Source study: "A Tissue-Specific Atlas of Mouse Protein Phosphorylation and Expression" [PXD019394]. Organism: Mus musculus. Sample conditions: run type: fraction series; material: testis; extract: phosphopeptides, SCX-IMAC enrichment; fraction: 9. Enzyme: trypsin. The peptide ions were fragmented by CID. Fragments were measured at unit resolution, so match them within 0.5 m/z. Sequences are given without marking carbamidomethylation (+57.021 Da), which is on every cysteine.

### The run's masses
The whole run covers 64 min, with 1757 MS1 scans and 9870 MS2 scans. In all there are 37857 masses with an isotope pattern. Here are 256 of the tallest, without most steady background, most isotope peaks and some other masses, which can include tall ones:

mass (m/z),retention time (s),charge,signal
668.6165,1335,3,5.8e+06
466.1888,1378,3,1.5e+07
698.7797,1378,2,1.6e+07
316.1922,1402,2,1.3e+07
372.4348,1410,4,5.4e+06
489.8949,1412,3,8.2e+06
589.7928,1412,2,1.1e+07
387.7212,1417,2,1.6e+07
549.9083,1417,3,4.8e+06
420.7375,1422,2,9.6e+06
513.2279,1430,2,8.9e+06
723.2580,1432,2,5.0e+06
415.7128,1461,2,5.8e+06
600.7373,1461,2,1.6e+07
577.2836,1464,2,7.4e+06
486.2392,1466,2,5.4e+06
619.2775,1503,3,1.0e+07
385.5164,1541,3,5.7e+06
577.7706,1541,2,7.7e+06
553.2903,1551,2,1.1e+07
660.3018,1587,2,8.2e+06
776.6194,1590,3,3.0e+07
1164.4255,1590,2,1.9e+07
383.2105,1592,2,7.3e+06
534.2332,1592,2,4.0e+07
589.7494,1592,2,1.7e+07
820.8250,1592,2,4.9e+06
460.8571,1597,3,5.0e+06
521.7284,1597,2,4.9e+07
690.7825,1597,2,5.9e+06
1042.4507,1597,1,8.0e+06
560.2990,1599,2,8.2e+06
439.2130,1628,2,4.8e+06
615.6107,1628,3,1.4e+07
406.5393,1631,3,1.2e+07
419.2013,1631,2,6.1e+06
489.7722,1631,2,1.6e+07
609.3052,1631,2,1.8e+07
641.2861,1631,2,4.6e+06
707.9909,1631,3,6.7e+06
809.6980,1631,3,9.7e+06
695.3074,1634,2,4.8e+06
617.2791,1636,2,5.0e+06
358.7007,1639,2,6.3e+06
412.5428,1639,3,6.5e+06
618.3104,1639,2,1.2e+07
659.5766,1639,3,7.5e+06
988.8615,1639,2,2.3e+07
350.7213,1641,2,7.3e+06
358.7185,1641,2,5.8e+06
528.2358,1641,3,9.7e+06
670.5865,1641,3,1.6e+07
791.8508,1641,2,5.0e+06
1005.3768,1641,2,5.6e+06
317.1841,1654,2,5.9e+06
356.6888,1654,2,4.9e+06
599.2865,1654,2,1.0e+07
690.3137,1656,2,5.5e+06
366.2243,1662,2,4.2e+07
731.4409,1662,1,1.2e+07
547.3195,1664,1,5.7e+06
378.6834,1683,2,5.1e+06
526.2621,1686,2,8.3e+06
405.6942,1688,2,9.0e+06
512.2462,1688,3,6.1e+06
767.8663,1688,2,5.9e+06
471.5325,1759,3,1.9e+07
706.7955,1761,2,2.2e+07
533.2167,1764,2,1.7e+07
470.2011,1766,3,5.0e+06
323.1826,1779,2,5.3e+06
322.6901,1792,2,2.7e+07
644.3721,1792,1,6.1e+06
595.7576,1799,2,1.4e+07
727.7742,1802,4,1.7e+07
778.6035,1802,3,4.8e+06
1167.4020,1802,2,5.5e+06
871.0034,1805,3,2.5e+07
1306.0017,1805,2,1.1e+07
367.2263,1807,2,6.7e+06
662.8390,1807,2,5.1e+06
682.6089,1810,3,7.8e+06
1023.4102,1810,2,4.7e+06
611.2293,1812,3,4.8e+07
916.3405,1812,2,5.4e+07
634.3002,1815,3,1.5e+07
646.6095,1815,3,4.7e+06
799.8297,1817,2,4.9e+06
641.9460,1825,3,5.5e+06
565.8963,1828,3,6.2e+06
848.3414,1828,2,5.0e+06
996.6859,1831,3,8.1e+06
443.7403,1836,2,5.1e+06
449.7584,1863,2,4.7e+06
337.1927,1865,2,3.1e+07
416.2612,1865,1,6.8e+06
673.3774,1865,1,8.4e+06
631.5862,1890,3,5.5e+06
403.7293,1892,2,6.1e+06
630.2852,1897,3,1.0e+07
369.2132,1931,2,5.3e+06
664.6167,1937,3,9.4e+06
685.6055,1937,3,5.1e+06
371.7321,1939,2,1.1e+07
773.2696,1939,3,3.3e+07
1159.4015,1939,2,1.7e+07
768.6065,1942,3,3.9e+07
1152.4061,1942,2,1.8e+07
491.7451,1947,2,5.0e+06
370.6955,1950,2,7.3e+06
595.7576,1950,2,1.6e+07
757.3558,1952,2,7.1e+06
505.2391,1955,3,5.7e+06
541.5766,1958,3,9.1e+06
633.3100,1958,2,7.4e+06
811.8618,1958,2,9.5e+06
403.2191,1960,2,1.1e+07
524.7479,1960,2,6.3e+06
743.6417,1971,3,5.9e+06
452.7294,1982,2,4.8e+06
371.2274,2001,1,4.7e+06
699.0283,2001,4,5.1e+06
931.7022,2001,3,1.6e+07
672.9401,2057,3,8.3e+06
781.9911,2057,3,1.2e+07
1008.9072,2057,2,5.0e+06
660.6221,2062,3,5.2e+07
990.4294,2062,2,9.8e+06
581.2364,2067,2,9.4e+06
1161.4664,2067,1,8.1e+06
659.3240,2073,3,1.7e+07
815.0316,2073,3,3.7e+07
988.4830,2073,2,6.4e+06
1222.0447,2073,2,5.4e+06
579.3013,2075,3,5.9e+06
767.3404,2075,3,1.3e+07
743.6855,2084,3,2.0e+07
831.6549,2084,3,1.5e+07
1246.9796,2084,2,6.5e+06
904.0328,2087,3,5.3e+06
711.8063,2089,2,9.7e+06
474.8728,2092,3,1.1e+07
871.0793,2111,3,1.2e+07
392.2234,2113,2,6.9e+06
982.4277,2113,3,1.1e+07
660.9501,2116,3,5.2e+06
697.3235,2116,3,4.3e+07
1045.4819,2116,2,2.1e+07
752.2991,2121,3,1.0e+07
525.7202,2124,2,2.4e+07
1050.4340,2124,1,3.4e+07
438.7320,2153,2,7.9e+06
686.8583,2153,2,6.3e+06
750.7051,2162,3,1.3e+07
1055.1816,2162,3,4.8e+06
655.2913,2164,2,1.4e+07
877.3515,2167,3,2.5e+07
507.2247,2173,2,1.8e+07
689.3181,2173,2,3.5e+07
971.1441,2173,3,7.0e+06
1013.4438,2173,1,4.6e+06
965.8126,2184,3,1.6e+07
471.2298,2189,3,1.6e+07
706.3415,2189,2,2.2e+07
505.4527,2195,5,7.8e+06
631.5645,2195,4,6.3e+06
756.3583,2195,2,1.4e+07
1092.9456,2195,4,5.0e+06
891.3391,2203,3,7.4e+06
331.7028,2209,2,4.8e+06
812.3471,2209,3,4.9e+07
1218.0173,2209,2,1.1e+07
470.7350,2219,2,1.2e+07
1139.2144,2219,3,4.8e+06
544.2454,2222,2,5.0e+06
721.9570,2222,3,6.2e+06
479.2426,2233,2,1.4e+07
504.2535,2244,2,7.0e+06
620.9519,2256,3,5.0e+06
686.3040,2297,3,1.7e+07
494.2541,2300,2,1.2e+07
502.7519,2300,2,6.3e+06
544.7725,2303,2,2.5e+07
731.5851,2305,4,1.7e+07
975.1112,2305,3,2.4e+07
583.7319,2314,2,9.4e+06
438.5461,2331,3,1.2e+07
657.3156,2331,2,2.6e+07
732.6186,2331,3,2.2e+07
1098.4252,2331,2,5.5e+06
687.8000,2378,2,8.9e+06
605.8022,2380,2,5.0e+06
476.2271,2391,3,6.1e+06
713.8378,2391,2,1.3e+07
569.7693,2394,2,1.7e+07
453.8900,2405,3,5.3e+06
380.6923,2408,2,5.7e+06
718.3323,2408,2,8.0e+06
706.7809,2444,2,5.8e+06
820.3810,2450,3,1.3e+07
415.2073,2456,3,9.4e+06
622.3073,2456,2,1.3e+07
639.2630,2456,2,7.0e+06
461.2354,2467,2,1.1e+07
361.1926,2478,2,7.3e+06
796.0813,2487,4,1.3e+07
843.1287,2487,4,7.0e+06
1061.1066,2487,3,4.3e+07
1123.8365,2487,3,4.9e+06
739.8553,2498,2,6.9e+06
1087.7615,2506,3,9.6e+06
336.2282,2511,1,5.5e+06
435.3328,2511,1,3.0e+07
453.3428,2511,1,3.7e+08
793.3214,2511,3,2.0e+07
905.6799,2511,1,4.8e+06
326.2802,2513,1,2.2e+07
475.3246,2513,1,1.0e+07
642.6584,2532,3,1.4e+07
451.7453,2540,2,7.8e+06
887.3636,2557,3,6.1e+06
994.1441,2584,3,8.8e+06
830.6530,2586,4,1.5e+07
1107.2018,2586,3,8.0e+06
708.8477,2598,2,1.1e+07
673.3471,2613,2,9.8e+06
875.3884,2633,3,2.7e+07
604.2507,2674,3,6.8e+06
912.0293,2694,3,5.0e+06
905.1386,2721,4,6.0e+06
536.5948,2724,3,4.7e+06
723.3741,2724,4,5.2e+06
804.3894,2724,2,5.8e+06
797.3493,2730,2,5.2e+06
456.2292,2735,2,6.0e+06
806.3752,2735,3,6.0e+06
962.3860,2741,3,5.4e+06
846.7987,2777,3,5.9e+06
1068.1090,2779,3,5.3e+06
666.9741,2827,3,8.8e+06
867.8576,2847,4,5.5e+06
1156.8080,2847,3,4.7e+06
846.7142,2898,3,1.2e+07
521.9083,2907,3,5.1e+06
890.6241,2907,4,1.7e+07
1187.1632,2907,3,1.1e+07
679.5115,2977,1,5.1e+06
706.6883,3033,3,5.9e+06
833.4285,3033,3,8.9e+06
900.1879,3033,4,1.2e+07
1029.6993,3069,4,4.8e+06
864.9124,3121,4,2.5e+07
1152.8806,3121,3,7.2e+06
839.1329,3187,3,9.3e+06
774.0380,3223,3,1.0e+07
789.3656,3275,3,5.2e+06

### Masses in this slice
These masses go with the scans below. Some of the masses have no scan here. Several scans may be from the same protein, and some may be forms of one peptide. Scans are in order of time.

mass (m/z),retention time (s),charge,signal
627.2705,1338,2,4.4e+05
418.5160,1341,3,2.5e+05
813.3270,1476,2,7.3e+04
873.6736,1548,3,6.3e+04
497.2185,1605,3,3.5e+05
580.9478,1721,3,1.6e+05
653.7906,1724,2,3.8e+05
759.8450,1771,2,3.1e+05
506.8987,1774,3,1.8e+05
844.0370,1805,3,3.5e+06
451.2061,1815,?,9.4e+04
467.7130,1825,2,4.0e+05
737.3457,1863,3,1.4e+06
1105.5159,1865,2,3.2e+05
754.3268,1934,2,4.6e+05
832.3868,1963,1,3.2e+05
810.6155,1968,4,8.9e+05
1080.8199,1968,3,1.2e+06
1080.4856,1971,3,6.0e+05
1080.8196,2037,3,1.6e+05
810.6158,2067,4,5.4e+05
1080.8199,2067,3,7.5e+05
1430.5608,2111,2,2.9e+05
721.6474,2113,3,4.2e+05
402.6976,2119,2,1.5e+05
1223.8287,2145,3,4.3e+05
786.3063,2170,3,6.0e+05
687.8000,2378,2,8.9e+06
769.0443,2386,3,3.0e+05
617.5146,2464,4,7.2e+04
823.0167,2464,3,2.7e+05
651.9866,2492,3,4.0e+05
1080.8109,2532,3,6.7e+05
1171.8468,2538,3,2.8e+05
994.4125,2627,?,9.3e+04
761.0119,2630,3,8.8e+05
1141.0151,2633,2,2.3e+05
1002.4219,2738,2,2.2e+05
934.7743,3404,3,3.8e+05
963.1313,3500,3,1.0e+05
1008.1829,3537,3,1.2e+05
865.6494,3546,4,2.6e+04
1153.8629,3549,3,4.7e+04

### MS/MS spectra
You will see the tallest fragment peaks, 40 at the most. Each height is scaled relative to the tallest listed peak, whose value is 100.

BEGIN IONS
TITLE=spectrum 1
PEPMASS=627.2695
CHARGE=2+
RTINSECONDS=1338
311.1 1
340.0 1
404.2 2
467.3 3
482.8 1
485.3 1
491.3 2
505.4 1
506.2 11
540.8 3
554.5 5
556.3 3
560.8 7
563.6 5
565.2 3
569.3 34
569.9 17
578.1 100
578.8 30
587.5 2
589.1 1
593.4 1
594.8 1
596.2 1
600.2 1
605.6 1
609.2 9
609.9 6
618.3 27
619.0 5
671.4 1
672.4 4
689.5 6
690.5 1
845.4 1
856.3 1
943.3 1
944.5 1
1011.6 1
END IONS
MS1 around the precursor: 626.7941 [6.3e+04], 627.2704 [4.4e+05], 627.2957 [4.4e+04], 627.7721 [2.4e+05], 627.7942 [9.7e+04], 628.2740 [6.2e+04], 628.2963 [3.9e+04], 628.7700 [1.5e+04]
Peptide call: (ac)-MHSS(ph)PTSTRK [90%]
Annotated peaks: [(467.3, "b4-98"), (540.8, "y9(2+)"), (554.5, "b9(2+)"), (565.2, "b4"), (578.1, "prec-98(2+)"), (618.3, "prec-18(2+)"), (672.4, "y6-17"), (689.5, "y6"), (690.5, "y6+i"), (845.4, "y8-98")]

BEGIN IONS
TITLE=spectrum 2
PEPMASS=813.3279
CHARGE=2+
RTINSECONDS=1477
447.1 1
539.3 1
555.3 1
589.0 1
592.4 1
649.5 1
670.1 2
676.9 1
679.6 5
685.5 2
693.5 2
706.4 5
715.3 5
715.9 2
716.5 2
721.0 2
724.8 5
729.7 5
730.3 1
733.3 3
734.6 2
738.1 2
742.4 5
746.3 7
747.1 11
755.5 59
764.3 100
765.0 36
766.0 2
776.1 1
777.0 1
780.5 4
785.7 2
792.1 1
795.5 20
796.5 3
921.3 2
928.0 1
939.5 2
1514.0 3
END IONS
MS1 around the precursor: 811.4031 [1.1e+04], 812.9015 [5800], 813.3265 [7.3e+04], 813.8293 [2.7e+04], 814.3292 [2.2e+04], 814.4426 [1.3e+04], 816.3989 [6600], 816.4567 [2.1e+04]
Peptide call: S(ph)THNS(ph)PIHTATGSR [50%] / ST(ph)HNS(ph)PIHTATGSR [35%]
Annotated peaks for the first candidate: [(589.0, "b5-98"), (592.4, "y6"), (670.1, "b5-17"), (679.6, "y12(2+)"), (764.3, "prec-98(2+)"), (921.3, "y9-18")]

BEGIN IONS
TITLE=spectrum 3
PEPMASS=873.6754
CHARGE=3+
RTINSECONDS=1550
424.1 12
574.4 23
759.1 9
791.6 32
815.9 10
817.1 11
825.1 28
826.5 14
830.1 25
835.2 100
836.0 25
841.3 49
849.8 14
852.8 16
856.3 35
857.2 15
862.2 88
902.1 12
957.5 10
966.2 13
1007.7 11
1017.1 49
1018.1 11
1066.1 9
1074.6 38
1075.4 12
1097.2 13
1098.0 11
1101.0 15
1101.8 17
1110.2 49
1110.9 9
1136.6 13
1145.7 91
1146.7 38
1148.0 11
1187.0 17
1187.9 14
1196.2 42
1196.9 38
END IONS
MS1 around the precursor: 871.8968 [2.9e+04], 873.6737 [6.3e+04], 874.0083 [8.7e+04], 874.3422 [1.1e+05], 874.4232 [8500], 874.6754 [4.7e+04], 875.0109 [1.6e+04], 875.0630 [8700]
Peptide call: NNTAADTEDEES(ph)DGEDRGGGTSGVR [70%] / NNTAADTEDEESDGEDRGGGTS(ph)GVR [10%] / NNTAADTEDEESDGEDRGGGT(ph)SGVR [5%]
Annotated peaks for the first candidate: [(574.4, "y12(2+)"), (841.3, "prec-98(3+)"), (852.8, "y17-98(2+)"), (902.1, "y17(2+)"), (966.2, "y18(2+)"), (1017.1, "y19(2+)"), (1074.6, "y20(2+)"), (1110.2, "y21(2+)"), (1145.7, "y22(2+)"), (1187.0, "y23-18(2+)"), (1196.2, "y23(2+)")]

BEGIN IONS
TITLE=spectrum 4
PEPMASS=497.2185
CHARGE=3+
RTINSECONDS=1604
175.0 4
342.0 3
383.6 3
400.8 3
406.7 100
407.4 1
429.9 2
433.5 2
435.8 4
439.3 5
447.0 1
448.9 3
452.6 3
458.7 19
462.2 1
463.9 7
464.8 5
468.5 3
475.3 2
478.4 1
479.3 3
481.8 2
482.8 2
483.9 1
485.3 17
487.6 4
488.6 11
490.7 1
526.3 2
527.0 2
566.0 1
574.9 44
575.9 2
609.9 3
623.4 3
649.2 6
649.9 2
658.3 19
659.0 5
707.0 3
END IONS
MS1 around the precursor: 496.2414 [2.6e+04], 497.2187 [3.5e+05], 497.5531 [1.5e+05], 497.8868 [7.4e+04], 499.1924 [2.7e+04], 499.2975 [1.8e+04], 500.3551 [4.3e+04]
Peptide call: SSS(ph)PSSQREFAAR [75%] / S(ph)SSPSSQREFAAR [10%] / SS(ph)SPSSQREFAAR [10%]
Annotated peaks for the first candidate: [(342.0, "b3"), (406.7, "y11-98(3+)"), (574.9, "y10(2+)"), (658.3, "b12(2+) or y11(2+)")]

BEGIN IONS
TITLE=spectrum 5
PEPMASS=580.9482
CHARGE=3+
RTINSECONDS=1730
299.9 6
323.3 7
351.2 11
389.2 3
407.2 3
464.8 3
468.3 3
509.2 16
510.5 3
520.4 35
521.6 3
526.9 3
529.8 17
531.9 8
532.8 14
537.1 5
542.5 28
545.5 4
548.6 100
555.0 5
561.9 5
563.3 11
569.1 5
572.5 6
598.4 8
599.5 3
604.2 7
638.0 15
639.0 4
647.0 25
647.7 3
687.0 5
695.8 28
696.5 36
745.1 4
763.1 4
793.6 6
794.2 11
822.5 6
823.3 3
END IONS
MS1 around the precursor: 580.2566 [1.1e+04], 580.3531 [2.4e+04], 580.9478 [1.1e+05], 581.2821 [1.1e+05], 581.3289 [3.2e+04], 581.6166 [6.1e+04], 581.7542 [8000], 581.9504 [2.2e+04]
Peptide call: PGPVPSS(ph)PSQEPPTKR [85%] / PGPVPS(ph)SPSQEPPTKR [15%]
Annotated peaks for the first candidate: [(351.2, "b4 or b8-98(2+)"), (520.4, "y9(2+)"), (529.8, "y14(3+)"), (548.6, "prec-98(3+)"), (555.0, "y10-98(2+)"), (563.3, "b11-18(2+)"), (647.0, "y12-98(2+)"), (695.8, "y12(2+)"), (794.2, "y14(2+)"), (822.5, "y15(2+)")]

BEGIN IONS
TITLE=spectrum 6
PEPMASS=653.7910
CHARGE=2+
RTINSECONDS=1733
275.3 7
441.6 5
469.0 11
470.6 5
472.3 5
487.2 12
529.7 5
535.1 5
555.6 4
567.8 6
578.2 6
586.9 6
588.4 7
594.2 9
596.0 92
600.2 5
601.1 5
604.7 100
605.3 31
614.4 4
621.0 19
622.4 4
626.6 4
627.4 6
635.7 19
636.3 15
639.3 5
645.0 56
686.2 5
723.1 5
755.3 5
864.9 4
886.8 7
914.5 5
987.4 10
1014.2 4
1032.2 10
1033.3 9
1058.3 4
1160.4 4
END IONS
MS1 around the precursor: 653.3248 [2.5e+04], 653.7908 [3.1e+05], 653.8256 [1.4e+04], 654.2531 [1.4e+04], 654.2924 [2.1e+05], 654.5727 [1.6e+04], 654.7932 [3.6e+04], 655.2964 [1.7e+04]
Peptide call: FTATMST(ph)PDKK [70%] / FTATMS(ph)TPDKK [30%]
Annotated peaks for the first candidate: [(275.3, "y2"), (487.2, "y4"), (529.7, "y9(2+)"), (604.7, "prec-98(2+)"), (639.3, "b6"), (645.0, "prec-18(2+)"), (755.3, "y6"), (987.4, "y8"), (1014.2, "b9-18"), (1032.2, "b9"), (1058.3, "y9"), (1160.4, "b10")]

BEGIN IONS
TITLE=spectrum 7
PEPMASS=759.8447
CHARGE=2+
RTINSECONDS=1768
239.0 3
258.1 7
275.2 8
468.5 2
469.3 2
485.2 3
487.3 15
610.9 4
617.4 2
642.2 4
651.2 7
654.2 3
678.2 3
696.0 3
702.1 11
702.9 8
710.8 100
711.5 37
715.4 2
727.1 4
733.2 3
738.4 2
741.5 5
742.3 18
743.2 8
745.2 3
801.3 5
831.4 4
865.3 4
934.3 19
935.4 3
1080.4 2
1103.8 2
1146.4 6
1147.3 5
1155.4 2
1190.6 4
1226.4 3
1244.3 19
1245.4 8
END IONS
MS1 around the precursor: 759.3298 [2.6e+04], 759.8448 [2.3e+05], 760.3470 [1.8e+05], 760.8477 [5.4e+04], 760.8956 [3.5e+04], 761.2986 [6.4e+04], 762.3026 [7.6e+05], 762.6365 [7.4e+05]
Peptide call: SLQSSSKFS(ph)PDQK [99%]
Annotated peaks: [(258.1, "y2-17"), (275.2, "y2"), (485.2, "b5-18"), (487.3, "y4"), (610.9, "y11-98(2+)"), (654.2, "y5"), (710.8, "prec-98(2+)"), (801.3, "y6"), (831.4, "y7-98"), (865.3, "b8"), (934.3, "b9-98"), (935.4, "b9-98+i"), (1146.4, "b11-98"), (1147.3, "b11-98+i"), (1190.6, "y10"), (1226.4, "b11-18"), (1244.3, "b11"), (1245.4, "b11+i")]

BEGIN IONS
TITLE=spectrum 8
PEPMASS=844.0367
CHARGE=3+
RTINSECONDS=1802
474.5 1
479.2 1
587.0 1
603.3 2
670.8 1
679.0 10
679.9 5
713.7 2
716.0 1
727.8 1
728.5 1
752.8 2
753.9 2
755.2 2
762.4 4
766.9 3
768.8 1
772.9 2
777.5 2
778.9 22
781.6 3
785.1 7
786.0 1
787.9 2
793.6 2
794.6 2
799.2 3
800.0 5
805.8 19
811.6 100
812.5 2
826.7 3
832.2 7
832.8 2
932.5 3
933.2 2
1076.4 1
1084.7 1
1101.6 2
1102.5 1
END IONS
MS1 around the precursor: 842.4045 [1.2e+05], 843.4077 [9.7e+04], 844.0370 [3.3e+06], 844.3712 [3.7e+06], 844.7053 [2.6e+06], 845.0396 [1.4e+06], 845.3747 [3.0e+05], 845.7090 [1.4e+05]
Peptide call: LGTGGGGS(ph)PDKS(ph)PSAQELKEQGNR [65%] / LGT(ph)GGGGSPDKS(ph)PSAQELKEQGNR [20%] / other [15%]
Annotated peaks for the first candidate: [(679.0, "y12(2+)"), (762.4, "y13(2+)"), (777.5, "y14-98(2+)"), (778.9, "b16(2+)"), (811.6, "prec-98(3+)"), (932.5, "y16(2+)"), (1076.4, "b12-98")]

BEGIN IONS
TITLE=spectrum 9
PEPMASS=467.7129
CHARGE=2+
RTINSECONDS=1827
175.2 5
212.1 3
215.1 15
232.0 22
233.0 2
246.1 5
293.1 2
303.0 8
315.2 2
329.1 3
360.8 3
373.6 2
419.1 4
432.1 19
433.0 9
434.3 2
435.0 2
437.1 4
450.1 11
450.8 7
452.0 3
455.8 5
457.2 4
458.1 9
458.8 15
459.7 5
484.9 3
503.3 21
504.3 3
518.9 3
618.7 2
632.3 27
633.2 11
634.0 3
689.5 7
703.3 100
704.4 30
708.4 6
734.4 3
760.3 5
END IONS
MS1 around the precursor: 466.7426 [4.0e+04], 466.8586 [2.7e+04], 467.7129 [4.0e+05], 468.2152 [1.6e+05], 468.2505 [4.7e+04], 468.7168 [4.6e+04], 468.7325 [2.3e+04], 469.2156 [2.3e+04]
Peptide call: ACAEAWAR [99%]
Annotated peaks: [(175.2, "y1"), (215.1, "b2-17"), (232.0, "b2"), (246.1, "y2"), (303.0, "b3"), (432.1, "y3 or b4"), (458.8, "prec-18(2+)"), (503.3, "y4 or b5"), (632.3, "y5"), (633.2, "y5+i"), (703.3, "y6"), (704.4, "y6+i"), (760.3, "b7")]

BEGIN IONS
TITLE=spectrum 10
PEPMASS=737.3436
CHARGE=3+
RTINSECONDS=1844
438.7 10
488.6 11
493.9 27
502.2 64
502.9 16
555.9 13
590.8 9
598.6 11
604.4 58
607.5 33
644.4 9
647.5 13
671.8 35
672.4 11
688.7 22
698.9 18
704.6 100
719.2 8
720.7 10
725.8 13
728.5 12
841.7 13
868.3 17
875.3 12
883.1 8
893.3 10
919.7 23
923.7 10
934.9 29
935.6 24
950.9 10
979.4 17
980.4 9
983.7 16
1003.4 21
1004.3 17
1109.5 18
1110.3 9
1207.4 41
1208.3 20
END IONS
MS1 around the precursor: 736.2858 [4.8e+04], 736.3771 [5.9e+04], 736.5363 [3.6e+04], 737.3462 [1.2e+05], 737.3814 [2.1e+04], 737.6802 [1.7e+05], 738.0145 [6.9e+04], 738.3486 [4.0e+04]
Peptide call: GPRPPNQQQPIEGS(ph)DGVEPK [90%]
Annotated peaks: [(502.2, "b9(2+)"), (555.9, "y10(2+)"), (604.4, "y11(2+)"), (607.5, "b11(2+)"), (644.4, "y6"), (671.8, "b12(2+)"), (704.6, "prec-98(3+)"), (841.7, "b15(2+)"), (868.3, "y8"), (875.3, "b8"), (919.7, "b17(2+)"), (934.9, "b18-98(2+)"), (979.4, "y18-98(2+) or y9-18"), (983.7, "b19-98(2+) or b18(2+)"), (1003.4, "b9"), (1109.5, "y11-98"), (1207.4, "y11"), (1208.3, "y11+i")]

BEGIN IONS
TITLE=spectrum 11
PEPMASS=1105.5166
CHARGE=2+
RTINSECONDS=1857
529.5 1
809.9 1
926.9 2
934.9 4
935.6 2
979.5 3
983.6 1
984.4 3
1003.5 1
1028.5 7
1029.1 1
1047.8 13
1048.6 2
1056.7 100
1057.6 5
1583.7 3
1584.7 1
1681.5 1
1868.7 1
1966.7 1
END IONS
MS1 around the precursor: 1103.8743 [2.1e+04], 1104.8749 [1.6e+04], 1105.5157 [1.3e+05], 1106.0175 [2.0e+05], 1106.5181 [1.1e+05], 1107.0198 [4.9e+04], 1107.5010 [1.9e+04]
Peptide call: GPRPPNQQQPIEGS(ph)DGVEPK [60%] / other [40%]
Annotated peaks: [(934.9, "b18-98(2+)"), (984.4, "b18(2+)"), (1003.5, "b9"), (1056.7, "prec-98(2+)"), (1583.7, "b15-98"), (1584.7, "b15-98+i"), (1868.7, "b18-98"), (1966.7, "b18")]

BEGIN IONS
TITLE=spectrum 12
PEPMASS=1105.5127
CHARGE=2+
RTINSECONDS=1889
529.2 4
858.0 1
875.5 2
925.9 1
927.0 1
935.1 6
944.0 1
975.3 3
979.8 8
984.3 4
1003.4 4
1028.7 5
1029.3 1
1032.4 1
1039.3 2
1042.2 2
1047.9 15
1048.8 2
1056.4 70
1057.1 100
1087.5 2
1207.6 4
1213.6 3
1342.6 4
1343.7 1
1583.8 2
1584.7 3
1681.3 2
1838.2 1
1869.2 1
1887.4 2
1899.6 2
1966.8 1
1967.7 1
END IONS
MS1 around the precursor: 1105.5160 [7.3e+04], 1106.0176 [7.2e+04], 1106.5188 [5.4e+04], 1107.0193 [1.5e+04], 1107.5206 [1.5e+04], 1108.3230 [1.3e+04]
Peptide call: GPRPPNQQQPIEGS(ph)DGVEPK [99%]
Annotated peaks: [(529.2, "y5"), (935.1, "b18-98(2+)"), (975.3, "a9"), (979.8, "y18-98(2+)"), (1003.4, "b9"), (1028.7, "y18(2+)"), (1056.4, "prec-98(2+)"), (1207.6, "y11"), (1213.6, "b11"), (1342.6, "b12"), (1343.7, "b12+i"), (1583.8, "b15-98"), (1584.7, "b15-98+i"), (1966.8, "b18"), (1967.7, "b18+i")]

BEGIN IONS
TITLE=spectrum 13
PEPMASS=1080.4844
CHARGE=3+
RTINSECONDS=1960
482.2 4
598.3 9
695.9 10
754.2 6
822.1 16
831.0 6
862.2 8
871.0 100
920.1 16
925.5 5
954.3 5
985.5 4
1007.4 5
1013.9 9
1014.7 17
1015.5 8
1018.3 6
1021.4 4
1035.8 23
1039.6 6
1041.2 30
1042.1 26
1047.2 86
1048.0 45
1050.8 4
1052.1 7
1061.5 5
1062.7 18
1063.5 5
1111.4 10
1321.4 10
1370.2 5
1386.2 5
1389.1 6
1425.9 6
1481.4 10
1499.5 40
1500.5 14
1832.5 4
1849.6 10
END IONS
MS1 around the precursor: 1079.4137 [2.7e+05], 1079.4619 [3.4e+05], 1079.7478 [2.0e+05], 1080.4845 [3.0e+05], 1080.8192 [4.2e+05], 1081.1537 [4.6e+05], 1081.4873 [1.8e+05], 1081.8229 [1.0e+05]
Peptide call: YGGSVGSRSS(ph)PPATDPGPVPSS(ph)PSQEPPTKR [30%] / YGGS(ph)VGSRSSPPATDPGPVPSS(ph)PSQEPPTKR [15%] / YGGSVGS(ph)RSSPPATDPGPVPSS(ph)PSQEPPTKR [10%] / YGGSVGSRS(ph)SPPATDPGPVPSS(ph)PSQEPPTKR [10%] / other [35%]
Annotated peaks for the first candidate: [(598.3, "y5"), (695.9, "y12(2+)"), (822.1, "y16-98(2+) or y15(2+)"), (871.0, "y16(2+)"), (1007.4, "y29(3+)"), (1013.9, "y20-98(2+)"), (1014.7, "y19(2+)"), (1018.3, "b10"), (1021.4, "y9-18"), (1039.6, "y9"), (1052.1, "b22-98(2+)"), (1062.7, "y21-98(2+) or y20(2+)"), (1111.4, "y21(2+)"), (1321.4, "b26(2+) or b27-98(2+)"), (1481.4, "y28(2+) or b15-18"), (1499.5, "b15"), (1500.5, "b15+i"), (1849.6, "b19")]

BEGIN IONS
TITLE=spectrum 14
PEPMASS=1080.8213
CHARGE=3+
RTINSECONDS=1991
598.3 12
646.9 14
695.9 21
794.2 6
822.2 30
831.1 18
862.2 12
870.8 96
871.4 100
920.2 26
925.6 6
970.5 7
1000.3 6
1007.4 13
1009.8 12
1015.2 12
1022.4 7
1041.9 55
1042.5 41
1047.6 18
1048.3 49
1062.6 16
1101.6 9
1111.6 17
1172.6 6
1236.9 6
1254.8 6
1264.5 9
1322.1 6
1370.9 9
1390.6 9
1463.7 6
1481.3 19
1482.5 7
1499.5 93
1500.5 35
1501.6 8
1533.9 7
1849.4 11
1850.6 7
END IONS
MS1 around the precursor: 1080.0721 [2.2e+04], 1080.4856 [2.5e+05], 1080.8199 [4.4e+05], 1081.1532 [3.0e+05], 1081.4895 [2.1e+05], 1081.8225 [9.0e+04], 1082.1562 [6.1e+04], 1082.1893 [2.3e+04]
Peptide call: YGGSVGSRSS(ph)PPATDPGPVPSS(ph)PSQEPPTKR as its M+1 isotope [20%] / YGGS(ph)VGSRSSPPATDPGPVPSS(ph)PSQEPPTKR as its M+1 isotope [15%] / YGGSVGSRSS(ph)PPATDPGPVPSSPS(ph)QEPPTKR as its M+1 isotope [10%] / YGGSVGS(ph)RSSPPATDPGPVPSS(ph)PSQEPPTKR as its M+1 isotope [10%] / other [45%]
Annotated peaks for the first candidate: [(598.3, "y5"), (646.9, "y12-98(2+) or y18-18(3+)"), (695.9, "y12(2+)"), (794.2, "y14(2+)"), (822.2, "y15(2+) or y16-98(2+)"), (862.2, "y16-18(2+) or y16-17(2+)"), (871.4, "y16(2+)"), (1000.3, "b10-18"), (1007.4, "y29(3+)"), (1047.6, "prec-98(3+)"), (1062.6, "y21-98(2+) or y20(2+)"), (1111.6, "y21(2+)"), (1390.6, "y12"), (1481.3, "y28(2+) or b15-18"), (1499.5, "b15"), (1500.5, "b15+i")]

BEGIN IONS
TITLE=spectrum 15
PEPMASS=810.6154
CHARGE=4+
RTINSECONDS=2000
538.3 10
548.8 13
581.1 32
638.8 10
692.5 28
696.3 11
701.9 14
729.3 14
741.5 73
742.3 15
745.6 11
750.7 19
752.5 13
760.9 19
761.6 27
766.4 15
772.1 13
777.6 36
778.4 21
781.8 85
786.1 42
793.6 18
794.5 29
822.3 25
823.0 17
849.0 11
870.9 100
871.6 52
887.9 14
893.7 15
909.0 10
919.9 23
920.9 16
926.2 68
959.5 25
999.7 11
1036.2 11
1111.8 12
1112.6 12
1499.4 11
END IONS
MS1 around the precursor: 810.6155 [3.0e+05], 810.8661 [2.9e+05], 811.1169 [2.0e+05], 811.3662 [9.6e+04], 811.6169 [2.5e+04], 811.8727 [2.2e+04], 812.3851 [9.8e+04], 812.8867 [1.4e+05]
Peptide call: YGGSVGSRSS(ph)PPATDPGPVPSS(ph)PSQEPPTKR [25%] / YGGS(ph)VGSRSSPPATDPGPVPSS(ph)PSQEPPTKR [10%] / YGGSVGSRSS(ph)PPATDPGPVPSSPS(ph)QEPPTKR [10%] / YGGSVGSRSS(ph)PPATDPGPVPS(ph)SPSQEPPTKR [5%] / other [50%]
Annotated peaks for the first candidate: [(548.8, "y15(3+)"), (581.1, "y16(3+)"), (696.3, "y13-98(2+) or y12(2+)"), (741.5, "y21(3+) or b15-18(2+)"), (750.7, "b15(2+)"), (786.1, "prec-98(4+)"), (822.3, "y15(2+) or y16-98(2+)"), (870.9, "y16(2+)"), (1111.8, "y21(2+)"), (1499.4, "b15")]

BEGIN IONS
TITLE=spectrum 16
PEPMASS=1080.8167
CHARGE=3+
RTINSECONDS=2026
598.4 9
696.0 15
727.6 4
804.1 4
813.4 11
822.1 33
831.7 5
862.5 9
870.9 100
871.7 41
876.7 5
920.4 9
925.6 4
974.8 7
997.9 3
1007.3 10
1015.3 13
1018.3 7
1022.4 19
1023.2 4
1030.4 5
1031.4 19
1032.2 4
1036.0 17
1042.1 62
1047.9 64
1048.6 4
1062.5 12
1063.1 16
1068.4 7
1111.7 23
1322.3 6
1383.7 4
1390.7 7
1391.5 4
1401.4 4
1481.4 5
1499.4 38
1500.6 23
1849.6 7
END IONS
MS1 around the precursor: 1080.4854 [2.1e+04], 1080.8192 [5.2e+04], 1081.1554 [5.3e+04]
Peptide call: YGGSVGSRSS(ph)PPATDPGPVPSS(ph)PSQEPPTKR as its M+1 isotope [25%] / YGGS(ph)VGSRSSPPATDPGPVPSS(ph)PSQEPPTKR as its M+1 isotope [15%] / YGGSVGS(ph)RSSPPATDPGPVPSS(ph)PSQEPPTKR as its M+1 isotope [10%] / YGGSVGSRSS(ph)PPATDPGPVPS(ph)SPSQEPPTKR as its M+1 isotope [5%] / other [45%]
Annotated peaks for the first candidate: [(598.4, "y5"), (696.0, "y12(2+)"), (813.4, "y15-18(2+)"), (822.1, "y16-98(2+) or y15(2+)"), (870.9, "y16(2+)"), (876.7, "b19-98(2+)"), (920.4, "b10-98"), (1007.3, "y29(3+)"), (1018.3, "b10"), (1022.4, "y9-17 or b30(3+)"), (1047.9, "prec-98(3+)"), (1062.5, "y21-98(2+)"), (1063.1, "y20(2+)"), (1111.7, "y21(2+)"), (1390.7, "y12"), (1401.4, "b15-98"), (1499.4, "b15"), (1500.6, "b15+i"), (1849.6, "b19")]

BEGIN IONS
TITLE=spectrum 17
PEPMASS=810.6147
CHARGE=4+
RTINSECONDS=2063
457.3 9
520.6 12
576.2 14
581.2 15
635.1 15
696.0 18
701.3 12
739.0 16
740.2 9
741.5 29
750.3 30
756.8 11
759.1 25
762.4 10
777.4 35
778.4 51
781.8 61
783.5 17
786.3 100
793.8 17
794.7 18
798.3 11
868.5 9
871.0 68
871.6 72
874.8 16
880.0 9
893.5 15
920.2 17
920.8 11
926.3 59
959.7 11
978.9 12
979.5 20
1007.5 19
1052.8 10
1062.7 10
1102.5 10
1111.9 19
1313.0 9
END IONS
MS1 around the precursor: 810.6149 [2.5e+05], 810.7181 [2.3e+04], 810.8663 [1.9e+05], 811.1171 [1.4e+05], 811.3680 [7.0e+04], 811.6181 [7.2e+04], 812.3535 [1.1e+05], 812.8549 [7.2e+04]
Peptide call: YGGSVGSRSS(ph)PPATDPGPVPSS(ph)PSQEPPTKR [25%] / YGGS(ph)VGSRSSPPATDPGPVPSS(ph)PSQEPPTKR [10%] / YGGSVGSRSS(ph)PPATDPGPVPSSPS(ph)QEPPTKR [5%] / YGGSVGS(ph)RSSPPATDPGPVPSS(ph)PSQEPPTKR [5%] / other [55%]
Annotated peaks for the first candidate: [(696.0, "y12(2+)"), (701.3, "b15-98(2+)"), (741.5, "b15-18(2+) or y21(3+)"), (750.3, "b15(2+)"), (778.4, "b17-98(2+)"), (786.3, "prec-98(4+)"), (871.0, "y16(2+)"), (926.3, "y26(3+)"), (978.9, "y18(2+)"), (1007.5, "y29(3+)"), (1111.9, "y21(2+)")]

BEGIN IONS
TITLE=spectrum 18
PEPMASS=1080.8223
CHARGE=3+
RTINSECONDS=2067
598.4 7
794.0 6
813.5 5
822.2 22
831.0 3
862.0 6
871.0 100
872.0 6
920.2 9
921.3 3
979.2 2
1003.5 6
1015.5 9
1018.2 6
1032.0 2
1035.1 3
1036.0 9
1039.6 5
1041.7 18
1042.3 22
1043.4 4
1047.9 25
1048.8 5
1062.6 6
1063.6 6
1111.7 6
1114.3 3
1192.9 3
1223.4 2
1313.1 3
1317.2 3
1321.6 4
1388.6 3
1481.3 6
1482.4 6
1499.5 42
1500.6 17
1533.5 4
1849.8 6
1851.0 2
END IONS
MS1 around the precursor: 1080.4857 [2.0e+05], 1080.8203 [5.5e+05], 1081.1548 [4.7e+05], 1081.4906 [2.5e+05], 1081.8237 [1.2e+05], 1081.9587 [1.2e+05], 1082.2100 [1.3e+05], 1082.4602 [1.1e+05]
Peptide call: YGGSVGSRSS(ph)PPATDPGPVPSS(ph)PSQEPPTKR as its M+1 isotope [45%] / YGGSVGS(ph)RSSPPATDPGPVPSS(ph)PSQEPPTKR as its M+1 isotope [10%] / YGGSVGSRSS(ph)PPATDPGPVPS(ph)SPSQEPPTKR as its M+1 isotope [10%] / YGGSVGSRS(ph)SPPATDPGPVPSS(ph)PSQEPPTKR as its M+1 isotope [10%] / other [25%]
Annotated peaks for the first candidate: [(794.0, "y14(2+)"), (813.5, "y15-18(2+)"), (822.2, "y16-98(2+) or y15(2+)"), (862.0, "y16-18(2+)"), (871.0, "y16(2+)"), (979.2, "y18(2+)"), (1039.6, "y9"), (1047.9, "prec-98(3+)"), (1062.6, "y21-98(2+)"), (1111.7, "y21(2+)"), (1192.9, "b24(2+)"), (1388.6, "y26(2+)"), (1499.5, "b15"), (1500.6, "b15+i"), (1533.5, "b30(2+)"), (1849.8, "b19"), (1851.0, "b19+i")]

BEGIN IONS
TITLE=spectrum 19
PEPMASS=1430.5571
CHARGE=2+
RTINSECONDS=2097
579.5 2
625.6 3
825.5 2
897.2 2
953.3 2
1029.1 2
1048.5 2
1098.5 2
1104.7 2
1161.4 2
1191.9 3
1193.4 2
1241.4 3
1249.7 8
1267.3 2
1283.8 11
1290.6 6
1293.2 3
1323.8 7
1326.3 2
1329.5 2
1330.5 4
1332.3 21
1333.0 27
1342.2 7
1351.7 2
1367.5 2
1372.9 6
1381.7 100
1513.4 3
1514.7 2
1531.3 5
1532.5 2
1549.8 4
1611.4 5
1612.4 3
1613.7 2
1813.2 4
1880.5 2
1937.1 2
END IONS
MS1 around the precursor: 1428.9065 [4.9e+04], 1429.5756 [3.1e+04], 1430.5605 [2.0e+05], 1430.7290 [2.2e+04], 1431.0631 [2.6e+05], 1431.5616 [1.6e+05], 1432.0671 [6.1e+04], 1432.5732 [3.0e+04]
Peptide call: LPAPAKPEQDS(ph)DS(ph)DS(ph)EGAAEGPAGAPR [50%] / other [50%]
Annotated peaks: [(825.5, "y9"), (1249.7, "y13"), (1329.5, "b12"), (1381.7, "prec-98(2+)"), (1531.3, "y15"), (1532.5, "y15+i"), (1611.4, "b14"), (1612.4, "b14+i")]

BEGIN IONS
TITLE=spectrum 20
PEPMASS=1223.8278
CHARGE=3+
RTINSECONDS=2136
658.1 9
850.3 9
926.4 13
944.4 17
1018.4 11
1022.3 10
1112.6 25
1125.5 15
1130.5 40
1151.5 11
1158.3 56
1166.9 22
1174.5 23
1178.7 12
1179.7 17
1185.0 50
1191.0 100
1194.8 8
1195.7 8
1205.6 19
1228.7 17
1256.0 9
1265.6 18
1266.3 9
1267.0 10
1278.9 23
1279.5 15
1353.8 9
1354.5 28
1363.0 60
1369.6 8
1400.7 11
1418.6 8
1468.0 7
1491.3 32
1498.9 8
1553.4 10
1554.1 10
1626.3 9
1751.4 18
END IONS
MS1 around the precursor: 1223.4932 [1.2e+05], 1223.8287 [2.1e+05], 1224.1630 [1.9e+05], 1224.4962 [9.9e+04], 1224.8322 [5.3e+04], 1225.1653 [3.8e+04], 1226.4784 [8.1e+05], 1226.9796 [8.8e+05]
Peptide call: LSESSALKQPATPTAAES(ph)S(ph)EGEGEEGDDGGETESR as its M+1 isotope [25%] / LSESSALKQPAT(ph)PTAAESS(ph)EGEGEEGDDGGETESR as its M+1 isotope [15%] / LSESSALKQPAT(ph)PTAAES(ph)SEGEGEEGDDGGETESR as its M+1 isotope [15%] / LSESSALKQPATPT(ph)AAESS(ph)EGEGEEGDDGGETESR as its M+1 isotope [10%] / other [35%]
Annotated peaks for the first candidate: [(850.3, "y8"), (926.4, "b9-18"), (944.4, "b9"), (1022.3, "y10"), (1112.6, "b11"), (1151.5, "y11"), (1166.9, "b22(2+)"), (1179.7, "y23-98(2+) or y22(2+)"), (1191.0, "prec-98(3+)"), (1194.8, "b23(2+)"), (1195.7, "b12-18"), (1228.7, "y23(2+)"), (1265.6, "y25-98(2+)"), (1278.9, "y24(2+)"), (1363.0, "y26(2+)"), (1468.0, "b28(2+)"), (1491.3, "y28(2+)"), (1498.9, "y29-98(2+)")]

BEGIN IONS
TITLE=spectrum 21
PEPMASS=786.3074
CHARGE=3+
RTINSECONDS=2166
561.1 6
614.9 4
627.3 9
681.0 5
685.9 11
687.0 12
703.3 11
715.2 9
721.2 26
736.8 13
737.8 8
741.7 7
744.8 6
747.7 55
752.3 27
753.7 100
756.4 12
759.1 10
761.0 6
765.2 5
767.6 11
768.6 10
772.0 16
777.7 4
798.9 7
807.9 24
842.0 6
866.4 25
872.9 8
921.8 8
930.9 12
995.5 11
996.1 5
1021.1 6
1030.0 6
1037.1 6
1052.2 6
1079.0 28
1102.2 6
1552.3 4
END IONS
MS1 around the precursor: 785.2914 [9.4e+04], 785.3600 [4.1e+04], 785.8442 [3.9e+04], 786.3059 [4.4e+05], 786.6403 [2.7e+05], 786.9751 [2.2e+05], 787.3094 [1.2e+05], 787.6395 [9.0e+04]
Peptide call: SLS(ph)EEVES(ph)SEGEEHPGMHVK [50%] / SLS(ph)EEVESS(ph)EGEEHPGMHVK [40%]
Annotated peaks for the first candidate: [(561.1, "y10(2+)"), (627.3, "b6-98"), (703.3, "b12-18(2+) or y13-98(2+)"), (752.3, "y13(2+)"), (753.7, "prec-98(3+)"), (756.4, "b7-98"), (807.9, "y14-18(2+)"), (866.4, "y15(2+)"), (921.8, "y16-18(2+)"), (930.9, "y16(2+)"), (995.5, "y17(2+)"), (1030.0, "y18-98(2+)"), (1079.0, "y18(2+)")]

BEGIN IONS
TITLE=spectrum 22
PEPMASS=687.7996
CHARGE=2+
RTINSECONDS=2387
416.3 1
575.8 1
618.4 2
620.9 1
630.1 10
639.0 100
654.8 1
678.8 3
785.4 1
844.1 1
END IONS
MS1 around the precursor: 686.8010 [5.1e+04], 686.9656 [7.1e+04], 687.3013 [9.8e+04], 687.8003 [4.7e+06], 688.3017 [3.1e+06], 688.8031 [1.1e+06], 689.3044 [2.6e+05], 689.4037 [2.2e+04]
Peptide call: (pyro)-QLS(ph)YSDSDLKR [30%] / (pyro)-QLSYS(ph)DSDLKR [30%] / (pyro)-QLSY(ph)SDSDLKR [20%] / other [20%]
Annotated peaks for the first candidate: [(416.3, "y3"), (618.4, "y5"), (639.0, "prec-98(2+)"), (678.8, "prec-18(2+)")]

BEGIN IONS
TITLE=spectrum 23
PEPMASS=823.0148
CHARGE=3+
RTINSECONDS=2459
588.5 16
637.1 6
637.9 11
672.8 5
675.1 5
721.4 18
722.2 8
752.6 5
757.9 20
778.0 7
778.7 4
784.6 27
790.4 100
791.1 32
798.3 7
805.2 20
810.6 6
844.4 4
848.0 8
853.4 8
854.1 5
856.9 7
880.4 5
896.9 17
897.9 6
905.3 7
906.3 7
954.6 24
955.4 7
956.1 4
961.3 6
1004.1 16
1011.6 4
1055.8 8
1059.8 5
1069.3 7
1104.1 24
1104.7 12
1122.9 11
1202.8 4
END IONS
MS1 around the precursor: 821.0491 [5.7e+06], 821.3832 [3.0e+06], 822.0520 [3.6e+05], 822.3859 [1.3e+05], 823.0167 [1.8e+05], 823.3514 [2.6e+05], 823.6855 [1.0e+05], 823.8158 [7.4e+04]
Peptide call: MEAEVDSPS(ph)PAPS(ph)LGERLEHR [85%] / MEAEVDS(ph)PSPAPS(ph)LGERLEHR [10%]
Annotated peaks for the first candidate: [(721.4, "y12(2+)"), (790.4, "prec-98(3+)"), (805.2, "y13(2+)"), (848.0, "y15-98(2+)"), (853.4, "y14(2+)"), (896.9, "y15(2+)"), (905.3, "y16-98(2+)"), (954.6, "y16(2+)"), (1004.1, "y17(2+)"), (1104.1, "y19(2+)")]

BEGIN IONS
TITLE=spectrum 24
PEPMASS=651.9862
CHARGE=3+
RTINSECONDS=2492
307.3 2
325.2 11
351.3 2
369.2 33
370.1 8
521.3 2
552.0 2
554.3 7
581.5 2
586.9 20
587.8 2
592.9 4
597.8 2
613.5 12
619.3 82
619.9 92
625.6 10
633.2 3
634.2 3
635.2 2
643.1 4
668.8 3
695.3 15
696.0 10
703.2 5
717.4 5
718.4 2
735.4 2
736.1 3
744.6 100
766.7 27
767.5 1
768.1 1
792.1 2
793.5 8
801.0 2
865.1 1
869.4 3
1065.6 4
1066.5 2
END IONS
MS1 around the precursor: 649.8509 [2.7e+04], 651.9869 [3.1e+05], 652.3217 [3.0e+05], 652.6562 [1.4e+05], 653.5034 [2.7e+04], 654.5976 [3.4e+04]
Peptide call: RVS(ph)PVPFQSGRIT(ph)PPR [90%] / RVS(ph)PVPFQS(ph)GRITPPR [5%]
Annotated peaks for the first candidate: [(325.2, "b3-98"), (369.2, "y3"), (370.1, "y3+i"), (521.3, "b5-98"), (597.8, "b11-98(2+)"), (703.2, "b12(2+)"), (717.4, "y13-98(2+)"), (744.6, "b13-98(2+)"), (766.7, "y13(2+)"), (793.5, "b13(2+)")]

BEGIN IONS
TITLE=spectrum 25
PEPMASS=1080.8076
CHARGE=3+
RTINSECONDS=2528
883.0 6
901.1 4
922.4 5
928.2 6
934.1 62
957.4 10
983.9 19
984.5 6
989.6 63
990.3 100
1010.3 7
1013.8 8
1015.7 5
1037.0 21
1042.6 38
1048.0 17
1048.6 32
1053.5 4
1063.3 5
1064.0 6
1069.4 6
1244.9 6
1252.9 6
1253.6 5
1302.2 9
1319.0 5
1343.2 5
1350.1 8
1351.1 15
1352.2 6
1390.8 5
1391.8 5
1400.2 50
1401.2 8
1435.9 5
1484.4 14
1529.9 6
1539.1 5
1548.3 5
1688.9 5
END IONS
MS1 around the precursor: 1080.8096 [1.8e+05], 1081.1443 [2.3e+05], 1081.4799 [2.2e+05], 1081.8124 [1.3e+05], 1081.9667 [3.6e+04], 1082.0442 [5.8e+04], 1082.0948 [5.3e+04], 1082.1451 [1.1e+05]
Peptide call: DSAPAPVNSEEHEILVADTCDQNHS(ph)PLSK [65%] / DSAPAPVNSEEHEILVADTCDQNHSPLS(ph)K [15%] / DSAPAPVNSEEHEILVADT(ph)CDQNHSPLSK [5%] / other [15%]
Annotated peaks for the first candidate: [(883.0, "y15(2+)"), (934.1, "y24(3+)"), (957.4, "y26-98(3+) or y25(3+)"), (983.9, "y26-18(3+)"), (990.3, "y8"), (1013.8, "y27(3+)"), (1042.6, "y28(3+)"), (1048.6, "prec-98(3+)"), (1244.9, "y21(2+)"), (1302.2, "y22(2+)"), (1350.1, "b25-98(2+)"), (1351.1, "y24-98(2+)"), (1400.2, "y24(2+)"), (1435.9, "y25(2+)"), (1484.4, "y26(2+)"), (1688.9, "b16")]

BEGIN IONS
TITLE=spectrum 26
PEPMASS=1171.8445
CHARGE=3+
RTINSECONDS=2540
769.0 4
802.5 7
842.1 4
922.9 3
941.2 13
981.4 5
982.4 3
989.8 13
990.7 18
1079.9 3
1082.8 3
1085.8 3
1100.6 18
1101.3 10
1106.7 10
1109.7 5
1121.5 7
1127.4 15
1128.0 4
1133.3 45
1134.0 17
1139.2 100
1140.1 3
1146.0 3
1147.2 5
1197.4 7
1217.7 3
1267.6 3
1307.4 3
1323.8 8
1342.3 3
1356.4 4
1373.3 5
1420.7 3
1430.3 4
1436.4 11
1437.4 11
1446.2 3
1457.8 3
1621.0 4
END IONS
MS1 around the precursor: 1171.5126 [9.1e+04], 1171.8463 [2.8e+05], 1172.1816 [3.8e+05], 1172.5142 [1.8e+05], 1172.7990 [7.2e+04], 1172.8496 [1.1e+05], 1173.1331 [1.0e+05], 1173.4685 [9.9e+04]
Peptide call: DRGETPLPDSEGS(ph)IPTS(ph)PEAEEKQPMGEIQK as its M+1 isotope [60%] / DRGETPLPDS(ph)EGSIPTS(ph)PEAEEKQPMGEIQK as its M+1 isotope [15%] / other [25%]
Annotated peaks for the first candidate: [(802.5, "y7"), (842.1, "y15-98(2+)"), (981.4, "b9"), (982.4, "b9+i"), (989.8, "y17(2+) or b18-18(2+)"), (1100.6, "y30-98(3+)"), (1109.7, "y20-98(2+)"), (1133.3, "y30(3+)"), (1139.2, "prec-98(3+)"), (1197.4, "b11"), (1217.7, "y22-98(2+)"), (1307.4, "b24-98(2+)"), (1323.8, "y24-98(2+) or y23(2+)")]

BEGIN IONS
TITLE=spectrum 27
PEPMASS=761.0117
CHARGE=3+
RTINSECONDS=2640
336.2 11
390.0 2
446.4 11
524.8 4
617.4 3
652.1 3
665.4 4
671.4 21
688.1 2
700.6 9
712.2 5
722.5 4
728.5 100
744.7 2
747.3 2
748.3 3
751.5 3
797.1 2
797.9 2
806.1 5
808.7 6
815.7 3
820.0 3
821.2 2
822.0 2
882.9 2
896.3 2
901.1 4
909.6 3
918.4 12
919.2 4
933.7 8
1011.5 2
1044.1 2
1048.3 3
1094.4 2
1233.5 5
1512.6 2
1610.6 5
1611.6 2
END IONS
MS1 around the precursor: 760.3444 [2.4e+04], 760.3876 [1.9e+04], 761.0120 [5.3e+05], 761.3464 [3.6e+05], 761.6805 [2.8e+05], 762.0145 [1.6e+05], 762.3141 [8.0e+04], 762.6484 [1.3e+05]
Peptide call: KMEEFPDQDIS(ph)PLPQPSSR [90%]
Annotated peaks: [(336.2, "y6(2+)"), (446.4, "y4"), (524.8, "y9(2+)"), (617.4, "b10(2+)"), (652.1, "b11-98(2+)"), (665.4, "b5"), (671.4, "y6"), (700.6, "b12-98(2+) or b11(2+)"), (728.5, "prec-98(3+)"), (751.5, "y13-18(2+)"), (808.7, "y14(2+)"), (909.6, "b15-18(2+)"), (918.4, "b15(2+)"), (1048.3, "y9"), (1233.5, "b10"), (1512.6, "b13-98"), (1610.6, "b13"), (1611.6, "b13+i")]

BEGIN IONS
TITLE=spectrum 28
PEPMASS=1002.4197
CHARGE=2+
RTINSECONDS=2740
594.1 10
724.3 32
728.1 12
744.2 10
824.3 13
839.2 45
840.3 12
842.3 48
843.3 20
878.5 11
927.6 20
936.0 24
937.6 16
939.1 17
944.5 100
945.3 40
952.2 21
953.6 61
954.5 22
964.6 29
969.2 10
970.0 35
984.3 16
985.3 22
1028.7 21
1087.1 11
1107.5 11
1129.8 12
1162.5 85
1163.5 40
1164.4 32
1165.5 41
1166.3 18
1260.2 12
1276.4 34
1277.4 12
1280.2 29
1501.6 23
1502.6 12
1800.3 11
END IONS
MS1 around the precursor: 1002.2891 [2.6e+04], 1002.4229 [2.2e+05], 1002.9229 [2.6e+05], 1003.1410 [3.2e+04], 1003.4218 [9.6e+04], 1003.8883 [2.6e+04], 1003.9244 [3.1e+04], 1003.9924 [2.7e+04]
Peptide call: (pyro)-QHSS(ph)PQNPLLDCSLCGK [80%] / (pyro)-QHS(ph)SPQNPLLDCSLCGK [20%]
Annotated peaks for the first candidate: [(724.3, "y6"), (728.1, "b6"), (744.2, "b7-98"), (824.3, "b7-18"), (839.2, "y7"), (840.3, "y7+i"), (842.3, "b7"), (843.3, "b7+i"), (878.5, "y15(2+)"), (939.1, "b8"), (952.2, "y8"), (953.6, "prec-98(2+)"), (1162.5, "y10"), (1163.5, "y10+i"), (1165.5, "b10"), (1276.4, "y11"), (1277.4, "y11+i"), (1280.2, "b11"), (1501.6, "y13"), (1502.6, "y13+i")]

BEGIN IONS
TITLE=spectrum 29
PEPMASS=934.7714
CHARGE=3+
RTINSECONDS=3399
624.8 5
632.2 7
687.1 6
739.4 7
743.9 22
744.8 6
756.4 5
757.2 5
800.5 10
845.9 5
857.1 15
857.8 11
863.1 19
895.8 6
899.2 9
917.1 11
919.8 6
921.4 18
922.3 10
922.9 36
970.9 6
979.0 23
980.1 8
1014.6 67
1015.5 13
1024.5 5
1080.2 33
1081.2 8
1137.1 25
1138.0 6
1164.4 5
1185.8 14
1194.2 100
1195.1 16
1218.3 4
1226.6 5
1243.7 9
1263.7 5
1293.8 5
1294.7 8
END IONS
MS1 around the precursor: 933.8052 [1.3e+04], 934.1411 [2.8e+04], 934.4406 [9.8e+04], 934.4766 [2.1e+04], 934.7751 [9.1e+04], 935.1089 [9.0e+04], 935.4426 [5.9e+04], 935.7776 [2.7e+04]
Peptide call: unidentified

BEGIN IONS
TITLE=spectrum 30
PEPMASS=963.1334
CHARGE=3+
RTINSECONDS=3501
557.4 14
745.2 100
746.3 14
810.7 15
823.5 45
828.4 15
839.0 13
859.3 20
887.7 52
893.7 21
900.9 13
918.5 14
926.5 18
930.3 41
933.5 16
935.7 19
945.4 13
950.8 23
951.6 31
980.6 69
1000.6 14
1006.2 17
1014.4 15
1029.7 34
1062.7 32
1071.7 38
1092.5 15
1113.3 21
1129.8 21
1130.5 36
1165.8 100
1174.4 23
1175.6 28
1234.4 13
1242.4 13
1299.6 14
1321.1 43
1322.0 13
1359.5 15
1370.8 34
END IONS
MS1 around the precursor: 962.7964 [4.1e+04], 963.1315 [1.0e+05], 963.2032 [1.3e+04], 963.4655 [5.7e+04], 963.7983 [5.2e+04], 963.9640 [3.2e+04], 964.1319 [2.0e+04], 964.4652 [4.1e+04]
Peptide call: VDENVASLVWKPWGDVMTNPETQDR as its M+1 isotope [90%]
Annotated peaks: [(557.4, "b10(2+) or b5"), (745.2, "y6"), (746.3, "y6+i"), (823.5, "y14(2+)"), (828.4, "b8"), (859.3, "y7"), (887.7, "y15(2+)"), (980.6, "y16(2+)"), (1014.4, "b18(2+)"), (1029.7, "y17(2+)"), (1071.7, "b19(2+)"), (1113.3, "b10"), (1130.5, "y19(2+)"), (1165.8, "y20(2+)"), (1175.6, "b21-18(2+)"), (1299.6, "b23(2+)")]

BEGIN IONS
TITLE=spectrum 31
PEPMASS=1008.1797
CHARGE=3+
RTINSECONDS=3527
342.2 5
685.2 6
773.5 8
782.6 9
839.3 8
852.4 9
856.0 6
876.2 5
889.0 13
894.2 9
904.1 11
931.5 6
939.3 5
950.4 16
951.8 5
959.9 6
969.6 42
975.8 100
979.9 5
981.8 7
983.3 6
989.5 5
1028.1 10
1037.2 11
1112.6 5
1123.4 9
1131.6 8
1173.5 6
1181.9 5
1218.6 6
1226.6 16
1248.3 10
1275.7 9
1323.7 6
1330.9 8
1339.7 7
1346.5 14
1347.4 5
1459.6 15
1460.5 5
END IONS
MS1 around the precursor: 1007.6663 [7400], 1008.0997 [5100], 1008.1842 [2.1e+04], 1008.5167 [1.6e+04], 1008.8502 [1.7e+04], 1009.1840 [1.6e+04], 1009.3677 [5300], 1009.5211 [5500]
Peptide call: (pyro)-QTEEGVRS(ph)PGLELPVMSHTILLVQPTK [80%] / (pyro)-QT(ph)EEGVRSPGLELPVMSHTILLVQPTK [10%]
Annotated peaks for the first candidate: [(342.2, "b3"), (685.2, "y6"), (773.5, "y14-18(2+)"), (782.6, "y14(2+)"), (839.3, "y15(2+)"), (852.4, "b8-98"), (950.4, "b8"), (959.9, "y17(2+)"), (975.8, "prec-98(3+)"), (1028.1, "y19-18(2+)"), (1037.2, "y19(2+)"), (1131.6, "y10-18"), (1218.6, "y11-18"), (1248.3, "y22(2+)"), (1275.7, "b23(2+)"), (1346.5, "b12"), (1347.4, "b12+i"), (1459.6, "b13"), (1460.5, "b13+i")]

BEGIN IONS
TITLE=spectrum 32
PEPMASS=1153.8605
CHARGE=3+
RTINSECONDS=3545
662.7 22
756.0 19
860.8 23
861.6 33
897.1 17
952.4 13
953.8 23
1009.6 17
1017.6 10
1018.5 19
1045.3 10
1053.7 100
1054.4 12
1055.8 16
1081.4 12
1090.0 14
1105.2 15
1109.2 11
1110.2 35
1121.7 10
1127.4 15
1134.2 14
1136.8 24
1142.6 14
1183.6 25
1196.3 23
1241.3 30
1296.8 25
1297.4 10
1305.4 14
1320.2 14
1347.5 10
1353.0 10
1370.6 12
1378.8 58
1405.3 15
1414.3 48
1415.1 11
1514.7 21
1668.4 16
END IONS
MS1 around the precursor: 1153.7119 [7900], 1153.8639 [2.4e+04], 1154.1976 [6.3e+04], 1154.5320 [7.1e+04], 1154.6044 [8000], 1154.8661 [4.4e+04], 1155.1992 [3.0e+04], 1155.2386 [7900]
Peptide call: STENSNAFQDFLAQDAPLWKDENFEAQTSR [99%]
Annotated peaks: [(662.7, "y11(2+)"), (756.0, "y12(2+)"), (860.8, "y14(2+)"), (861.6, "b16-18(2+)"), (952.4, "y8"), (953.8, "y16(2+)"), (1053.7, "y18(2+)"), (1081.4, "y9"), (1110.2, "y19(2+)"), (1183.6, "y20(2+)"), (1196.3, "y10"), (1241.3, "b11 or y21(2+)"), (1305.4, "y22(2+)"), (1378.8, "y23(2+)"), (1414.3, "y24(2+)"), (1514.7, "y26(2+)"), (1668.4, "b15")]

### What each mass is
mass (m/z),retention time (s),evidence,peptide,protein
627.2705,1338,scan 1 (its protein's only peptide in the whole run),(ac)-MHSS(ph)PTSTRK,Dnai4 (rests on one peptide)
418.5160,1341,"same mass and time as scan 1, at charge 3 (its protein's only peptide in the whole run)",(ac)-MHSS(ph)PTSTRK,Dnai4 (rests on one peptide)
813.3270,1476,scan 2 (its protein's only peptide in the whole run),S(ph)THNS(ph)PIHTATGSR (site uncertain),C2cd5 (or a close relative) (rests on one peptide)
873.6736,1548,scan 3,NNTAADTEDEES(ph)DGEDRGGGTSGVR (site uncertain),a variant or close relative of Nipbl
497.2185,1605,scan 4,SSS(ph)PSSQREFAAR (site uncertain),Tmpo
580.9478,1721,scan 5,PGPVPSS(ph)PSQEPPTKR (site uncertain),Ubxn1
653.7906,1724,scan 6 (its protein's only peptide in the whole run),FTATMST(ph)PDKK (site uncertain),Lin9 (rests on one peptide)
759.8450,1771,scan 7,SLQSSSKFS(ph)PDQK,Rbbp8
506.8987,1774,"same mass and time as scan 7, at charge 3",SLQSSSKFS(ph)PDQK,Rbbp8
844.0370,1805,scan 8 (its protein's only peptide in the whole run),LGTGGGGS(ph)PDKS(ph)PSAQELKEQGNR (site uncertain),Stub1 (rests on one peptide)
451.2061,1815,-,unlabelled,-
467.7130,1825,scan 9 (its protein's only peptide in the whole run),ACAEAWAR,Dnaaf1 (rests on one peptide)
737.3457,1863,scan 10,GPRPPNQQQPIEGS(ph)DGVEPK,Ybx2
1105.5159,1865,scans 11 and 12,GPRPPNQQQPIEGS(ph)DGVEPK,Ybx2
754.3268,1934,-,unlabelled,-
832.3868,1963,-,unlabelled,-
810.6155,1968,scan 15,YGGSVGSRSS(ph)PPATDPGPVPSS(ph)PSQEPPTKR (only a guess),"Ubxn1, if the peptide is right"
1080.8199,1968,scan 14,YGGSVGSRSS(ph)PPATDPGPVPSS(ph)PSQEPPTKR as its M+1 isotope (only a guess),"Ubxn1, if the peptide is right"
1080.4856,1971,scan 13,YGGSVGSRSS(ph)PPATDPGPVPSS(ph)PSQEPPTKR (only a guess),"Ubxn1, if the peptide is right"
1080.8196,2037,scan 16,YGGSVGSRSS(ph)PPATDPGPVPSS(ph)PSQEPPTKR as its M+1 isotope (only a guess),"Ubxn1, if the peptide is right"
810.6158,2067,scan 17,YGGSVGSRSS(ph)PPATDPGPVPSS(ph)PSQEPPTKR (only a guess),"Ubxn1, if the peptide is right"
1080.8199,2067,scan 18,YGGSVGSRSS(ph)PPATDPGPVPSS(ph)PSQEPPTKR as its M+1 isotope (only a guess),"Ubxn1, if the peptide is right"
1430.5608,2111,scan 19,LPAPAKPEQDS(ph)DS(ph)DS(ph)EGAAEGPAGAPR (uncertain),"Nfatc2ip, if the peptide is right"
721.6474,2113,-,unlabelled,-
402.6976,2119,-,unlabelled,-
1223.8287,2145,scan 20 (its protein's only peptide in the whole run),LSESSALKQPATPTAAES(ph)S(ph)EGEGEEGDDGGETESR as its M+1 isotope (only a guess),"Wrnip1, if the peptide is right (rests on one peptide)"
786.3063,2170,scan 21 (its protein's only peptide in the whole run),SLS(ph)EEVES(ph)SEGEEHPGMHVK (site uncertain),Akap11 (rests on one peptide)
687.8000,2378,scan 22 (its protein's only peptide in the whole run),(pyro)-QLS(ph)YSDSDLKR (site uncertain),Ptpdc1 (rests on one peptide)
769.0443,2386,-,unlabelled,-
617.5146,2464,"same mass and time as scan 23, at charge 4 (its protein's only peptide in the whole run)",MEAEVDSPS(ph)PAPS(ph)LGERLEHR (site uncertain),Chd3 (rests on one peptide)
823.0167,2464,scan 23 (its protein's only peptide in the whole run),MEAEVDSPS(ph)PAPS(ph)LGERLEHR (site uncertain),Chd3 (rests on one peptide)
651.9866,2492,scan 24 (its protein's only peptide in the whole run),RVS(ph)PVPFQSGRIT(ph)PPR (site uncertain),Map3k1 (rests on one peptide)
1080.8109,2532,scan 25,DSAPAPVNSEEHEILVADTCDQNHS(ph)PLSK (site uncertain),Rbbp8
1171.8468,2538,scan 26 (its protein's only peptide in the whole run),DRGETPLPDSEGS(ph)IPTS(ph)PEAEEKQPMGEIQK as its M+1 isotope (uncertain),"Dnaaf1, if the peptide is right (rests on one peptide)"
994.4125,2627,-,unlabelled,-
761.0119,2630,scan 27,KMEEFPDQDIS(ph)PLPQPSSR,Nfatc2ip
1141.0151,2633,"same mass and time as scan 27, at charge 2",KMEEFPDQDIS(ph)PLPQPSSR,Nfatc2ip
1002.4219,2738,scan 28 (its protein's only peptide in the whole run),(pyro)-QHSS(ph)PQNPLLDCSLCGK (site uncertain),Znf541 (rests on one peptide)
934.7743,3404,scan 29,unlabelled,-
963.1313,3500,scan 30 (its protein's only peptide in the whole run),VDENVASLVWKPWGDVMTNPETQDR as its M+1 isotope,Znf541 (rests on one peptide)
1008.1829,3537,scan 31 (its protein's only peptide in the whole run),(pyro)-QTEEGVRS(ph)PGLELPVMSHTILLVQPTK (site uncertain),Erh (rests on one peptide)
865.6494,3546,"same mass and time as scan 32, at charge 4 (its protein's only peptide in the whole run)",STENSNAFQDFLAQDAPLWKDENFEAQTSR,Tex22 (rests on one peptide)
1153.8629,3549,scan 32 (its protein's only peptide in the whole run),STENSNAFQDFLAQDAPLWKDENFEAQTSR,Tex22 (rests on one peptide)

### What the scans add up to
- Scans 7 and 25: 2 peptides of DNA endonuclease RBBP8 (Rbbp8, Q80YR6). These scans cover residues 209-237 and 558-570 of its 893 residues.
- Scans 28 and 30: 2 peptides of Zinc finger protein 541 (Znf541, Q0GGX2). These scans cover residues 131-147 and 1086-1110 of its 1363 residues.